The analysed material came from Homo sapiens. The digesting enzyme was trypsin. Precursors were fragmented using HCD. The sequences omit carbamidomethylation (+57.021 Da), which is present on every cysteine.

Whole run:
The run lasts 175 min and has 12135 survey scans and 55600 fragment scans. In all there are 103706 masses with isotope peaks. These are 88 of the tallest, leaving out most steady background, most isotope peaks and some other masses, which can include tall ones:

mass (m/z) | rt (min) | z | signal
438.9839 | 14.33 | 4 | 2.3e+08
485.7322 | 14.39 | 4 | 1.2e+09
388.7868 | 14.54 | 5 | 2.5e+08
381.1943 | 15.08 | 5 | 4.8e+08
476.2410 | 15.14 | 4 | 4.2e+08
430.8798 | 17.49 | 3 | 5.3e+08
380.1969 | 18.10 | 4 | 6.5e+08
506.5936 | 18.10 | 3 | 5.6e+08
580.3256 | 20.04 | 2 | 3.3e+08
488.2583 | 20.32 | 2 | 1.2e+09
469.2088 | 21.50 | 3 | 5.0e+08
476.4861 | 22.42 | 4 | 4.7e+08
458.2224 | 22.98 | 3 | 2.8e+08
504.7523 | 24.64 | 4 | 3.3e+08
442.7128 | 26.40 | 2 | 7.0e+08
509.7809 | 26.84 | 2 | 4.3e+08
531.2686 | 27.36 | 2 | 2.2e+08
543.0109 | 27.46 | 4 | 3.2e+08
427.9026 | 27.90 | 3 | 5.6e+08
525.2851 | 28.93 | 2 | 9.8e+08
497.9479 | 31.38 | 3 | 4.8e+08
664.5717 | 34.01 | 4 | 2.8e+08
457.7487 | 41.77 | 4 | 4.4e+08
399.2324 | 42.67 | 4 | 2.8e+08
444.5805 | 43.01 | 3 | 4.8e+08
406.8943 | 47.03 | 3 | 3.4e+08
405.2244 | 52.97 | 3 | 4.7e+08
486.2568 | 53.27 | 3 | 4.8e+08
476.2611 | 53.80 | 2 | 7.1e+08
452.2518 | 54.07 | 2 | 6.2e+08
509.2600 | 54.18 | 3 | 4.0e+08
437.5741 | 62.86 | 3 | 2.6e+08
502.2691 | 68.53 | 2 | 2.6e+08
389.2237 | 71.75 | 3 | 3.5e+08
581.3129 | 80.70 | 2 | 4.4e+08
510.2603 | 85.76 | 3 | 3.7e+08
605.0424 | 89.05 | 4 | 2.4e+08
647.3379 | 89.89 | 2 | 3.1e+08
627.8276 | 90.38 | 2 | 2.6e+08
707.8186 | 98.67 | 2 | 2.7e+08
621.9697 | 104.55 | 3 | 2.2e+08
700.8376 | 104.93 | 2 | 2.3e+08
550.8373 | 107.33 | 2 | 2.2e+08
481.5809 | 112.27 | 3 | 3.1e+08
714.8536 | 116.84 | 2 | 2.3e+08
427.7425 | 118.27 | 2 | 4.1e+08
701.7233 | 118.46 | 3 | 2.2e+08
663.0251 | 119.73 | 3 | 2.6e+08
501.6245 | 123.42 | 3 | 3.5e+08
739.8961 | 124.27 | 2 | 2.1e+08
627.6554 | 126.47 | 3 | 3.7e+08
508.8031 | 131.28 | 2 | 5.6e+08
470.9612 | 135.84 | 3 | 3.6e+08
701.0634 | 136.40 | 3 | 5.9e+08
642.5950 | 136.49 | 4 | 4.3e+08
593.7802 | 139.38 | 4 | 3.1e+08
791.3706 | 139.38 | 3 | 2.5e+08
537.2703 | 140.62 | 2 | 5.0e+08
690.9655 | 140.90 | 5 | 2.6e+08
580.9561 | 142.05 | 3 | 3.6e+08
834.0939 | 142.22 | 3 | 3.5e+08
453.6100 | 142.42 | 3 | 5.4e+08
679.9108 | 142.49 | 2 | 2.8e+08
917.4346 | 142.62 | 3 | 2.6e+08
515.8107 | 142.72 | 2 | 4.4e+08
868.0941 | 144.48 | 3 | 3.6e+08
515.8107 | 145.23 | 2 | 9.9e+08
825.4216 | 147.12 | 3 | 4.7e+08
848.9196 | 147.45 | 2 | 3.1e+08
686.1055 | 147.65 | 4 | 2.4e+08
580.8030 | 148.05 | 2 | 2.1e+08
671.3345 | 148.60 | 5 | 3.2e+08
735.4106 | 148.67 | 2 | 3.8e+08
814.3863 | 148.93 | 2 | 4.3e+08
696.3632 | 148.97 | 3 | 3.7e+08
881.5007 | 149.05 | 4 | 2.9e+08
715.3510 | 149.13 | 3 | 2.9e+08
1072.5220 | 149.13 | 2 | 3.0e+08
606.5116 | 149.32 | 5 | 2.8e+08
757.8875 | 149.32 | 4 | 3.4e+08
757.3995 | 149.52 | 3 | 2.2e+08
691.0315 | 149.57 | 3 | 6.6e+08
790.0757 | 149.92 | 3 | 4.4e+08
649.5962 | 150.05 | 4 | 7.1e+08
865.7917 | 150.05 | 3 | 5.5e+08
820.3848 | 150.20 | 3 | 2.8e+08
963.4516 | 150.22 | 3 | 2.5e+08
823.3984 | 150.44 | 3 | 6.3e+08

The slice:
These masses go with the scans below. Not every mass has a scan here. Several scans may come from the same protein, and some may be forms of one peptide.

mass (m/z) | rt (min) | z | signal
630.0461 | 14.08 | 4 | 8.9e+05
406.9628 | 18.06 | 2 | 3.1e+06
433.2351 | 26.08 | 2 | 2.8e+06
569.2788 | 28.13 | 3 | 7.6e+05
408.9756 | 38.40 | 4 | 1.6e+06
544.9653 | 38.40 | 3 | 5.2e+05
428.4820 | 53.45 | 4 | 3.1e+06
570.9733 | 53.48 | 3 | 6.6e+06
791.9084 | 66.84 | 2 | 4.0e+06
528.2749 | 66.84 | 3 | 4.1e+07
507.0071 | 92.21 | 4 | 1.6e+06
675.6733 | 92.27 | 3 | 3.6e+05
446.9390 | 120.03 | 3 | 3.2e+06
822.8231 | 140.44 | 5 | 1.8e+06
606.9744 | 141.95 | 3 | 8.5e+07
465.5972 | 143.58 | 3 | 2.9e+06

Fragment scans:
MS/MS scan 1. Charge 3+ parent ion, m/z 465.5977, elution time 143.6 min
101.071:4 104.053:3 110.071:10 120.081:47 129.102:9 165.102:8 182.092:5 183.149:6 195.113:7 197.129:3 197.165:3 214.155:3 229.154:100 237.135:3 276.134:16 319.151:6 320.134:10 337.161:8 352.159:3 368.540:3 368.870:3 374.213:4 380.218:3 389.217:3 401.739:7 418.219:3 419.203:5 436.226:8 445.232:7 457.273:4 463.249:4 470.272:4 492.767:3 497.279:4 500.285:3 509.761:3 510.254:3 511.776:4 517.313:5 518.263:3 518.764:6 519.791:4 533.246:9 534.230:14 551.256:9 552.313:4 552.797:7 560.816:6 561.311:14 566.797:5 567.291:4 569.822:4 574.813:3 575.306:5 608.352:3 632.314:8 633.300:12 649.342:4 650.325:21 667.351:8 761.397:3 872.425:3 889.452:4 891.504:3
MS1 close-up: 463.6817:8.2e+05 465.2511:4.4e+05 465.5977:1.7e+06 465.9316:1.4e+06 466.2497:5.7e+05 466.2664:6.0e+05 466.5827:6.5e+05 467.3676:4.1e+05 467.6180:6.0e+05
First choice: QAHVDVKFQLPI
Match confidence: 0.99
From: Succinate--CoA ligase [ADP-forming] subunit beta, mitochondrial (SUCLA2, Q9P2R7)
Fragment matches: 229.15 y(2); 120.08 imm(F); 650.33 b(6); 276.13 b(5)++; 534.23 b(5)-NH3; 633.30 b(6)-NH3; 110.07 imm(H); 320.13 b(3)-NH3; 533.25 b(5)-H2O; 551.26 b(5); 632.31 b(6)-H2O; 436.23 b(4); 337.16 b(3); 319.15 b(3)-H2O; 518.76 b(9)-NH3++; 182.09 b(2)-H2O; 517.31 KFQL internal; 419.20 b(4)-NH3; 575.31 b(10)-NH3++; 101.07 a(1); 463.25 b(8)++; 574.81 b(10)-H2O++; 237.14 HV internal; 352.16 HVD internal; 418.22 b(4)-H2O; 389.22 FQL internal; 761.40 b(7)-NH3

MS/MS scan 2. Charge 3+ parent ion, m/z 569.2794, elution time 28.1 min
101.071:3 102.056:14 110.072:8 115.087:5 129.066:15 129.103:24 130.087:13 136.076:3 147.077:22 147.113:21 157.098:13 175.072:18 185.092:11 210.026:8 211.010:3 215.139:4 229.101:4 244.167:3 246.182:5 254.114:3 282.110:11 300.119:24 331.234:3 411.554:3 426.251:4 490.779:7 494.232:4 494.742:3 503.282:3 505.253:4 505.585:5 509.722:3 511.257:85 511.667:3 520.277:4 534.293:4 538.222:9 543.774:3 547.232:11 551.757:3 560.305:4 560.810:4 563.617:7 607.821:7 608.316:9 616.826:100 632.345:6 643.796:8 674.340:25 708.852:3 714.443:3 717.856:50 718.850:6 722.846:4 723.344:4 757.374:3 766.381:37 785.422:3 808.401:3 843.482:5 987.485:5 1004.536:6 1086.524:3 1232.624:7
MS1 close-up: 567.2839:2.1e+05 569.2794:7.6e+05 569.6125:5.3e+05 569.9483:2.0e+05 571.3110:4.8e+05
First choice: SSPSDPMTTSRANQVK
Match confidence: 0.90
From: RNA-binding protein Nova-1 (NOVA1, P51513)
Fragment matches: 616.83 y(11)++; 511.26 y(14)+++; 717.86 y(13)++; 766.38 y(14)++; 674.34 y(12)++; 129.10 y(1)-H2O; 300.12 PSD internal; 147.08 a(2); 147.11 y(1); 175.07 b(2); 157.10 SP-CO internal; 130.09 y(1)-NH3; 282.11 PSD-H2O internal; 185.09 SP internal; 608.32 y(11)-NH3++; 607.82 y(11)-H2O++; 246.18 y(2); 229.10 PM internal; 757.37 y(14)-H2O++; 101.07 imm(Q); 254.11 b(3)-H2O; 785.42 y(7)-NH3; 708.85 y(13)-H2O++

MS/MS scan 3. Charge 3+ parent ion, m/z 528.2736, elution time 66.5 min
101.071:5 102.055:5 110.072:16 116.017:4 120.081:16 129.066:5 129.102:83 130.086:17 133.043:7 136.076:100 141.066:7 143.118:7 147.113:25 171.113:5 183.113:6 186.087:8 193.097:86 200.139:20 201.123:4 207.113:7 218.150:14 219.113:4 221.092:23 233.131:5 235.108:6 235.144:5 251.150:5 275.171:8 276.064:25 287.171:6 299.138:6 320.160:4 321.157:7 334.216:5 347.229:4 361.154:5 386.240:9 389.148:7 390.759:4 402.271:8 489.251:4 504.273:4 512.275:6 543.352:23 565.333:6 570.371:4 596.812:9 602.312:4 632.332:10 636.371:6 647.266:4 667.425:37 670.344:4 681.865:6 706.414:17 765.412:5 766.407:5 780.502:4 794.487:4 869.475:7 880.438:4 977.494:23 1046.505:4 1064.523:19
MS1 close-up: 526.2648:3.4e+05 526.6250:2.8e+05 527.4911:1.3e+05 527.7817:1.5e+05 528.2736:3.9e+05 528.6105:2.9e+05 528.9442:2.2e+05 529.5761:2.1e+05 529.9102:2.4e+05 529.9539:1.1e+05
First choice: GYVAKSPDEAYAIAK
Match confidence: 0.99
From: Succinate--CoA ligase [ADP-forming] subunit beta, mitochondrial (SUCLA2, Q9P2R7)
Fragment matches: 136.08 imm(Y); 193.10 a(2); 129.10 y(1)-H2O; 147.11 y(1); 977.49 y(9); 221.09 b(2); 200.14 y(2)-H2O; 1064.52 y(10); 130.09 y(1)-NH3; 218.15 y(2); 632.33 y(12)++; 596.81 y(11)++; 386.24 VAKS internal; 402.27 y(4); 207.11 AY-CO internal; 143.12 VA-CO internal; 681.87 y(13)++; 287.17 AKS internal; 235.11 AY internal; 565.33 y(5); 636.37 y(6); 765.41 y(7); 102.06 imm(E); 171.11 VA internal; 489.25 y(9)++; 320.16 b(3); 880.44 y(8); 1046.51 y(10)-H2O; 201.12 y(2)-NH3; 647.27 PDEAYA internal
Another precursor seems to contribute: GGAYYPVTVK (2+, m/z 527.78): 186.09 b(3); 347.23 y(3); 543.35 y(5); 706.41 y(6); 869.48 y(7)

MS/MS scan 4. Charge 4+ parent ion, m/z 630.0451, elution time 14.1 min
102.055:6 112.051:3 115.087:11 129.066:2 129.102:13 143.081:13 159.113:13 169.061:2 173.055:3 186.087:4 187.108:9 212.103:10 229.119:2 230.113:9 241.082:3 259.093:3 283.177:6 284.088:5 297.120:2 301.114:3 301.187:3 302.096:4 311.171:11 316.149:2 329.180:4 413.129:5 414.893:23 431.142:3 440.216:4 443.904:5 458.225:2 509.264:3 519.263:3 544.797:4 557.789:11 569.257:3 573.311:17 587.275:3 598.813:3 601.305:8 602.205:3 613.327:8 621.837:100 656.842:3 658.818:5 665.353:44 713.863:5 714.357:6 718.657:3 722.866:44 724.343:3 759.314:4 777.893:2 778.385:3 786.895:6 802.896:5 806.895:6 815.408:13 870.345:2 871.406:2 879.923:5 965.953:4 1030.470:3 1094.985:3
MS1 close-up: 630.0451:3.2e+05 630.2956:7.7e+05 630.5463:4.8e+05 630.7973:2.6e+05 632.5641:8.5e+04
First choice: AASVEEGDEGQDSPGGQSRGATRQK
Match confidence: 0.99
From: 1-phosphatidylinositol 4,5-bisphosphate phosphodiesterase eta-2 (PLCH2, O75038)
Fragment matches: 621.84 y(12)++; 665.35 y(13)++; 722.87 y(14)++; 414.89 y(12)+++; 573.31 y(11)++; 129.10 y(1)-H2O; 815.41 y(16)++; 159.11 SV-CO internal; 143.08 b(2); 115.09 a(2); 311.17 b(4)-H2O; 212.10 b(3)-H2O; 230.11 b(3); 187.11 SV internal; 613.33 y(12)-NH3++; 102.06 imm(E); 786.90 y(15)++; 806.90 y(16)-NH3++; 714.36 y(14)-NH3++; 879.92 y(17)++; 713.86 y(14)-H2O++; 284.09 EGD-H2O internal; 443.90 y(13)+++; 965.95 y(19)++; 302.10 EGD internal; 186.09 GQ internal; 544.80 y(10)++; 440.22 b(5)-H2O; 329.18 b(4); 759.31 b(8); 1094.99 y(21)++; 241.08 EE-H2O internal; 778.39 y(15)-NH3++; 301.11 GQD internal; 1030.47 y(20)++; 656.84 y(13)-NH3++; 301.19 a(4); 259.09 EE internal; 431.14 EEGD internal; 569.26 b(6)-H2O; 173.06 GD internal; 229.12 VE internal; 458.23 b(5); 316.15 SVE internal; 129.07 GA internal; 870.35 b(9)-H2O; 871.41 y(17)-NH3++; 777.89 y(15)-H2O++

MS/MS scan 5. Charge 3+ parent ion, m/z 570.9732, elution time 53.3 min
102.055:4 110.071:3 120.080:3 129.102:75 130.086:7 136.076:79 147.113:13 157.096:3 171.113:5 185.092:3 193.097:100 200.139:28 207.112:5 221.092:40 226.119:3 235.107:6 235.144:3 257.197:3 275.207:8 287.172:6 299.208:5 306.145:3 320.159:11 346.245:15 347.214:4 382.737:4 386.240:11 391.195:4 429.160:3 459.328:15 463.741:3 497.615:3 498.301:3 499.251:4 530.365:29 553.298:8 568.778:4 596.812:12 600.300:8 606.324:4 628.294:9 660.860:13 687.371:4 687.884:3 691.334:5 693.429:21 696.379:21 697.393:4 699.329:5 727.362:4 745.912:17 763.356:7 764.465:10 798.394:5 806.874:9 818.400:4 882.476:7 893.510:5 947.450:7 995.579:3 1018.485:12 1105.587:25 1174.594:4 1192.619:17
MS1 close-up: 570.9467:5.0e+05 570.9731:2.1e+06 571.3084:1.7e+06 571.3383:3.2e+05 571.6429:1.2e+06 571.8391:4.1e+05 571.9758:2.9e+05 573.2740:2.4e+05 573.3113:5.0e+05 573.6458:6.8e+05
Against scan 3, this peptide measures about 128.10 Da heavier. The peaks in common include that scan's b(2), b(3) and y(1). Moved by the same mass: scan 3's y(2) to 346.25 (y(3) here), y(4) to 530.37 (y(5) here), y(5) to 693.43 (y(6) here), y(6) to 764.47 (y(7) here), y(7) to 893.51 (y(8) here).
First choice: GYVAKSPDEAYAIAKK
Match confidence: 0.99
From: Succinate--CoA ligase [ADP-forming] subunit beta, mitochondrial (SUCLA2, Q9P2R7)
Fragment matches: 193.10 a(2); 136.08 imm(Y); 129.10 y(1)-H2O; 221.09 b(2); 530.37 y(5); 200.14 AK internal; 1105.59 y(10); 693.43 y(6); 696.38 y(13)++; 745.91 y(14)++; 1192.62 y(11); 459.33 y(4); 346.25 y(3); 147.11 y(1); 660.86 y(12)++; 1018.49 b(10); 596.81 y(11)++; 386.24 VAKS internal; 320.16 b(3); 764.47 y(7); 275.21 y(2); 553.30 y(10)++; 130.09 y(1)-NH3; 947.45 b(9); 287.17 AKS internal; 235.11 AY internal; 171.11 VA internal; 299.21 VAK internal; 207.11 AY-CO internal; 893.51 y(8); 347.21 y(6)++; 818.40 b(8); 606.32 b(6); 102.06 imm(E); 382.74 y(7)++; 391.20 b(4); 687.37 y(13)-H2O++; 157.10 SP-CO internal; 429.16 SPDE internal; 306.15 AYA internal; 257.20 y(2)-H2O; 185.09 SP internal

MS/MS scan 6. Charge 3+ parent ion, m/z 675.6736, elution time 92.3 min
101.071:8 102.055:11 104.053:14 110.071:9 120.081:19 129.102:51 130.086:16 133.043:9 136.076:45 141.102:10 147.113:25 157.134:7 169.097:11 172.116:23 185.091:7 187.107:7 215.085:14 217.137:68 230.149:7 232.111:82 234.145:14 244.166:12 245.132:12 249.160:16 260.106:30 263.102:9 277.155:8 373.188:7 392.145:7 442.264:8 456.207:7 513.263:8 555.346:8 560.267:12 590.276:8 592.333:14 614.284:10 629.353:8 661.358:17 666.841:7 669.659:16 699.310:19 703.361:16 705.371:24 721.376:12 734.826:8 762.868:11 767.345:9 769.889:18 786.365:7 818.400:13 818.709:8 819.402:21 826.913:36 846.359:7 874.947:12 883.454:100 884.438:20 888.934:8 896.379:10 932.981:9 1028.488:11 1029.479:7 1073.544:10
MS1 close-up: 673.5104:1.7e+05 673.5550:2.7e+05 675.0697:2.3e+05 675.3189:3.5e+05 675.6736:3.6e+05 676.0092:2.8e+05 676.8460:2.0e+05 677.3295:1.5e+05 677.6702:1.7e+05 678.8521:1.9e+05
First choice: CVLNEGMPIYRRPYEK
Match confidence: 0.90
From: DnaJ homolog subfamily A member 1 (DNAJA1, P31689)
Fragment matches: 883.45 y(14)++; 232.11 a(2); 129.10 y(1)-H2O; 136.08 imm(Y); 826.91 y(13)++; 260.11 b(2); 147.11 y(1); 705.37 y(11)++; 769.89 y(12)++; 249.16 IY-CO internal; 130.09 y(1)-NH3; 104.05 imm(M); 818.40 y(13)-NH3++; 874.95 y(14)-NH3++; 102.06 imm(E); 133.04 a(1); 932.98 y(15)++; 277.16 IY internal; 373.19 b(3)

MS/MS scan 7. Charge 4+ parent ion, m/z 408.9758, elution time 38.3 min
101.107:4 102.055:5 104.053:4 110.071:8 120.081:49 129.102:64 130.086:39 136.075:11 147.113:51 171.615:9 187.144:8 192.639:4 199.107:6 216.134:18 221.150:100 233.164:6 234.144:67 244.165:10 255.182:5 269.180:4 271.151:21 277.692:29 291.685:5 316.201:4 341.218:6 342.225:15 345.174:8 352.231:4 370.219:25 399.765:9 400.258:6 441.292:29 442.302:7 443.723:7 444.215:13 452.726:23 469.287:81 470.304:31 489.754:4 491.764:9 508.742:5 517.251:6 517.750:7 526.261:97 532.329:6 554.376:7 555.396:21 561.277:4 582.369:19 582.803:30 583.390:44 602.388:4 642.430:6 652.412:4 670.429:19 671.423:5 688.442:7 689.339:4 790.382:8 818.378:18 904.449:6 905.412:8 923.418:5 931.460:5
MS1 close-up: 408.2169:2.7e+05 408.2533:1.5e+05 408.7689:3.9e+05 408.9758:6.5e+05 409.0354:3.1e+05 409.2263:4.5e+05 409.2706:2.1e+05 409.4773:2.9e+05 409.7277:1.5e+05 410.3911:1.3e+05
First choice: GGRVVIFQREQESK
Match confidence: 0.99
From: Serine/threonine-protein phosphatase 2A 55 kDa regulatory subunit B beta isoform (PPP2R2B, Q00005)
Fragment matches: 526.26 y(8)++; 469.29 b(5); 234.14 y(2); 129.10 y(1)-H2O; 147.11 y(1); 120.08 imm(F); 130.09 y(1)-NH3; 582.80 y(9)++; 441.29 a(5); 370.22 b(4); 452.73 y(7)++; 271.15 b(3); 582.37 b(6); 216.13 y(2)-H2O; 342.23 a(4); 444.22 y(7)-NH3++; 345.17 y(3)-H2O; 554.38 a(6); 443.72 y(7)-H2O++; 517.75 y(8)-NH3++; 904.45 y(7); 517.25 y(8)-H2O++; 102.06 imm(E); 101.11 imm(K); 561.28 FQRE internal

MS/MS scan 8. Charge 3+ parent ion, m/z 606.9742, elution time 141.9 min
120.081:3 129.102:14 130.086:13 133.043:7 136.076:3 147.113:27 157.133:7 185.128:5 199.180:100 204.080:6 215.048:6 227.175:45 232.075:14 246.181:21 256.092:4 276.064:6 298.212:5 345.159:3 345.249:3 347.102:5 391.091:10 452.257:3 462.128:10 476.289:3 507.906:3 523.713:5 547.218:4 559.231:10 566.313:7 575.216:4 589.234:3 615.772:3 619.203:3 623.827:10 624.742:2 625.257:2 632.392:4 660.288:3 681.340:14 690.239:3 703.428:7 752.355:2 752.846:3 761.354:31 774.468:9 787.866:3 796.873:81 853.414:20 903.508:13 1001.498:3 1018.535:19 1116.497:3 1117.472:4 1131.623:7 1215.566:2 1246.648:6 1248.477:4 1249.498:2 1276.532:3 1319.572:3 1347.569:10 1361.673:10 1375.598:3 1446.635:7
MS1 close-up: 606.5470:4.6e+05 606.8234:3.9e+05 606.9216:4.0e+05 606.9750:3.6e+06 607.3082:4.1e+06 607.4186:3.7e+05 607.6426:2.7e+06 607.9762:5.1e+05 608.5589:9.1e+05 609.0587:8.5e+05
First choice: ILACDDLDEAARMVVK
Match confidence: 0.99
From: Succinate--CoA ligase [ADP-forming] subunit beta, mitochondrial (SUCLA2, Q9P2R7)
Fragment matches: 199.18 a(2); 796.87 y(14)++; 227.18 b(2); 761.35 y(13)++; 147.11 y(1); 246.18 y(2); 853.41 y(15)++; 1018.54 y(9); 232.08 AC internal; 129.10 y(1)-H2O; 681.34 y(12)++; 130.09 y(1)-NH3; 903.51 y(8); 623.83 y(11)++; 391.09 CDD internal; 462.13 ACDD internal; 1361.67 y(12); 774.47 y(7); 1131.62 y(10); 566.31 y(10)++; 133.04 imm(C(cam)); 157.13 LA-CO internal; 703.43 y(6); 276.06 CD internal; 1246.65 y(11); 204.08 AC-CO internal; 347.10 ACD internal; 298.21 b(3); 185.13 LA internal; 632.39 y(5); 507.91 y(13)+++; 452.26 y(8)++; 752.85 y(13)-NH3++; 345.25 y(3); 476.29 y(4); 1116.50 b(10); 345.16 LAC internal; 787.87 y(14)-H2O++; 752.36 y(13)-H2O++

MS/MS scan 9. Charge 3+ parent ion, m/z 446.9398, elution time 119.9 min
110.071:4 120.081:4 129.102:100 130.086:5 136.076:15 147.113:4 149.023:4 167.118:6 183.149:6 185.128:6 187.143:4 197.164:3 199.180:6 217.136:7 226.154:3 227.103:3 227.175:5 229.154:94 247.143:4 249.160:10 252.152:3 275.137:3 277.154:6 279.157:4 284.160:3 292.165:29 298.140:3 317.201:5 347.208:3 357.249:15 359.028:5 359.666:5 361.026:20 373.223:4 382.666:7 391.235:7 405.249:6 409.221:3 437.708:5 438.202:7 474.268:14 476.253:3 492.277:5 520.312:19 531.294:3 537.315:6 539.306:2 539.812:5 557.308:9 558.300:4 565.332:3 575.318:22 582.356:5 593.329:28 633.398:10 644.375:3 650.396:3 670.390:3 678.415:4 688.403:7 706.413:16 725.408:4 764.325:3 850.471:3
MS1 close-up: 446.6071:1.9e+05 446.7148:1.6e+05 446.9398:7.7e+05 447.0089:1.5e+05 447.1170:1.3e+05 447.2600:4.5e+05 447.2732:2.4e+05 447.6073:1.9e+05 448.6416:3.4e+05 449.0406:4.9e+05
First choice: KYVTTLLYKPI
Match confidence: 0.99
From: 5'-AMP-activated protein kinase subunit beta-2 (PRKAB2, O43741) (or a close relative)
Fragment matches: 229.15 y(2); 292.17 b(2); 593.33 b(5); 575.32 b(5)-H2O; 520.31 y(4); 706.41 b(6); 136.08 imm(Y); 357.25 y(3); 474.27 b(4)-H2O; 249.16 LY-CO internal; 633.40 y(5); 688.40 b(6)-H2O; 391.24 b(3); 277.15 LY internal; 199.18 LL-CO internal; 405.25 LYK internal; 317.20 y(5)++; 227.18 LL internal; 492.28 b(4); 678.42 a(6); 373.22 b(3)-H2O; 565.33 a(5); 226.15 KP internal; 275.14 b(2)-NH3

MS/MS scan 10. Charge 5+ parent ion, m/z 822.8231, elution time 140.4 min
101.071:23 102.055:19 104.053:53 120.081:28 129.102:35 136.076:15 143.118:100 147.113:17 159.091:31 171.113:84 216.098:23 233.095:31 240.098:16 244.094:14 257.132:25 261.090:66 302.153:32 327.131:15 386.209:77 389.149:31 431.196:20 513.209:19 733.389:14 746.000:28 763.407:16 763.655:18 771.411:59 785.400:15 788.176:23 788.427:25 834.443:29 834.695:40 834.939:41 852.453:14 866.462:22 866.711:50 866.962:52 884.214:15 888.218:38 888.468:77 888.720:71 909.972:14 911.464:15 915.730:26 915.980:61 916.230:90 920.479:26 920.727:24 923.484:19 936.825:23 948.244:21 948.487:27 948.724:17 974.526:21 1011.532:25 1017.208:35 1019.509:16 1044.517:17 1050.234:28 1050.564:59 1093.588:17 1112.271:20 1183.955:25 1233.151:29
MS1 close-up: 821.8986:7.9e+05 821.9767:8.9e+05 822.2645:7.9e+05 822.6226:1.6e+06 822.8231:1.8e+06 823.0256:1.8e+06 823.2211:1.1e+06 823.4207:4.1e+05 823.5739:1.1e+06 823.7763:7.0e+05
First choice: AVMEQSGAWVQLSQKPDGINLQERVVTVSGEPEQNRK as its M+2 isotope
Match confidence: 0.80
From: RNA-binding protein Nova-1 (NOVA1, P51513), if the peptide is right
Fragment matches: 143.12 a(2); 171.11 b(2); 386.21 y(6)++; 1050.56 y(28)+++ iso1; 771.41 y(6); 104.05 imm(M); 129.10 y(1)-H2O; 1017.21 y(27)+++; 302.15 b(3); 389.15 MEQ internal; 159.09 imm(W); 1233.15 y(22)++; 1050.23 y(28)+++; 1183.96 y(32)+++; 101.07 imm(Q); 936.83 y(25)+++; 216.10 SGA internal; 974.53 y(26)+++; 431.20 b(4); 102.06 imm(E); 147.11 y(1); 1044.52 y(9)

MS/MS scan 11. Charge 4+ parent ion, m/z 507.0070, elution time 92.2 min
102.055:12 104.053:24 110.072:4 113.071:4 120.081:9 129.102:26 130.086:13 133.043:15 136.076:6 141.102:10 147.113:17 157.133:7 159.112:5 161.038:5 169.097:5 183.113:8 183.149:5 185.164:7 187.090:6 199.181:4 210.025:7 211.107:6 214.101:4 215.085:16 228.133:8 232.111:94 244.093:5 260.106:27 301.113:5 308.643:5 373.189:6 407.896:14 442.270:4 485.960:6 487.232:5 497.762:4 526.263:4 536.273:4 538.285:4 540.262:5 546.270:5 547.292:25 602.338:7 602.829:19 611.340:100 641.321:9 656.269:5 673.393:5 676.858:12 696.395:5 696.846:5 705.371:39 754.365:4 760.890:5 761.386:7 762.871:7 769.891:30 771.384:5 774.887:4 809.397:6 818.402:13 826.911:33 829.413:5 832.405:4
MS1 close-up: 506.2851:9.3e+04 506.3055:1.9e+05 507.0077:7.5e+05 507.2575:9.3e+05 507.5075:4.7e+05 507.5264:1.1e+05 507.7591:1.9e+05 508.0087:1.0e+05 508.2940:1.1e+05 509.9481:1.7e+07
Same neutral mass as scan 6, in a different charge state and at about the same time. Recurring here: that scan's b(2), b(3), y(1), y(11)++, y(12)++ and y(13)++.
First choice: CVLNEGMPIYRRPYEK
Match confidence: 0.99
From: DnaJ homolog subfamily A member 1 (DNAJA1, P31689)
Fragment matches: 611.34 y(9)++; 232.11 a(2); 705.37 y(11)++; 826.91 y(13)++; 769.89 y(12)++; 260.11 b(2); 129.10 y(1)-H2O; 104.05 imm(M); 602.83 y(9)-NH3++; 147.11 y(1); 133.04 a(1); 407.90 y(9)+++; 130.09 y(1)-NH3; 818.40 y(13)-NH3++; 102.06 imm(E); 676.86 y(10)++; 228.13 LN internal; 602.34 y(9)-H2O++; 761.39 y(12)-NH3++; 136.08 imm(Y); 373.19 b(3); 211.11 y(3)-H2O++; 301.11 NEG internal; 487.23 b(4); 546.27 RPYE internal; 244.09 NE internal; 760.89 y(12)-H2O++; 656.27 b(6)-NH3; 497.76 y(7)-NH3++; 536.27 y(4)

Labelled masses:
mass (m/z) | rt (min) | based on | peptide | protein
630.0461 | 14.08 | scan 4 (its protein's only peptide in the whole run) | AASVEEGDEGQDSPGGQSRGATRQK | PLCH2 (rests on one peptide)
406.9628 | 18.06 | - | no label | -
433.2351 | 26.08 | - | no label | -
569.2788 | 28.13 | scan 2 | SSPSDPMTTSRANQVK | NOVA1
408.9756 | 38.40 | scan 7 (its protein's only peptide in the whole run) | GGRVVIFQREQESK | PPP2R2B (rests on one peptide)
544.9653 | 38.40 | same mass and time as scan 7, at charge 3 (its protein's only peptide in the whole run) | GGRVVIFQREQESK | PPP2R2B (rests on one peptide)
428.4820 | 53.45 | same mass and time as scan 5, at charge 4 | GYVAKSPDEAYAIAKK | SUCLA2
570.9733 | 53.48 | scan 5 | GYVAKSPDEAYAIAKK | SUCLA2
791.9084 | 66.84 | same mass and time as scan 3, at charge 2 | GYVAKSPDEAYAIAK | SUCLA2
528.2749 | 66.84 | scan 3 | GYVAKSPDEAYAIAK | SUCLA2
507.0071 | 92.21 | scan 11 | CVLNEGMPIYRRPYEK | DNAJA1
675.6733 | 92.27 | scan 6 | CVLNEGMPIYRRPYEK | DNAJA1
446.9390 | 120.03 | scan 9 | KYVTTLLYKPI | PRKAB2 (or a close relative)
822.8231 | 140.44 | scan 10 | AVMEQSGAWVQLSQKPDGINLQERVVTVSGEPEQNRK as its M+2 isotope (uncertain) | NOVA1, if the peptide is right
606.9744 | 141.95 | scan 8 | ILACDDLDEAARMVVK | SUCLA2
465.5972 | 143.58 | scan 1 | QAHVDVKFQLPI | SUCLA2

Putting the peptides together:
- Scans 1, 3, 5 and 8: 4 peptides of Succinate--CoA ligase [ADP-forming] subunit beta, mitochondrial (SUCLA2, Q9P2R7). These scans cover residues 74-89, 427-442 and 452-463 of its 463 residues.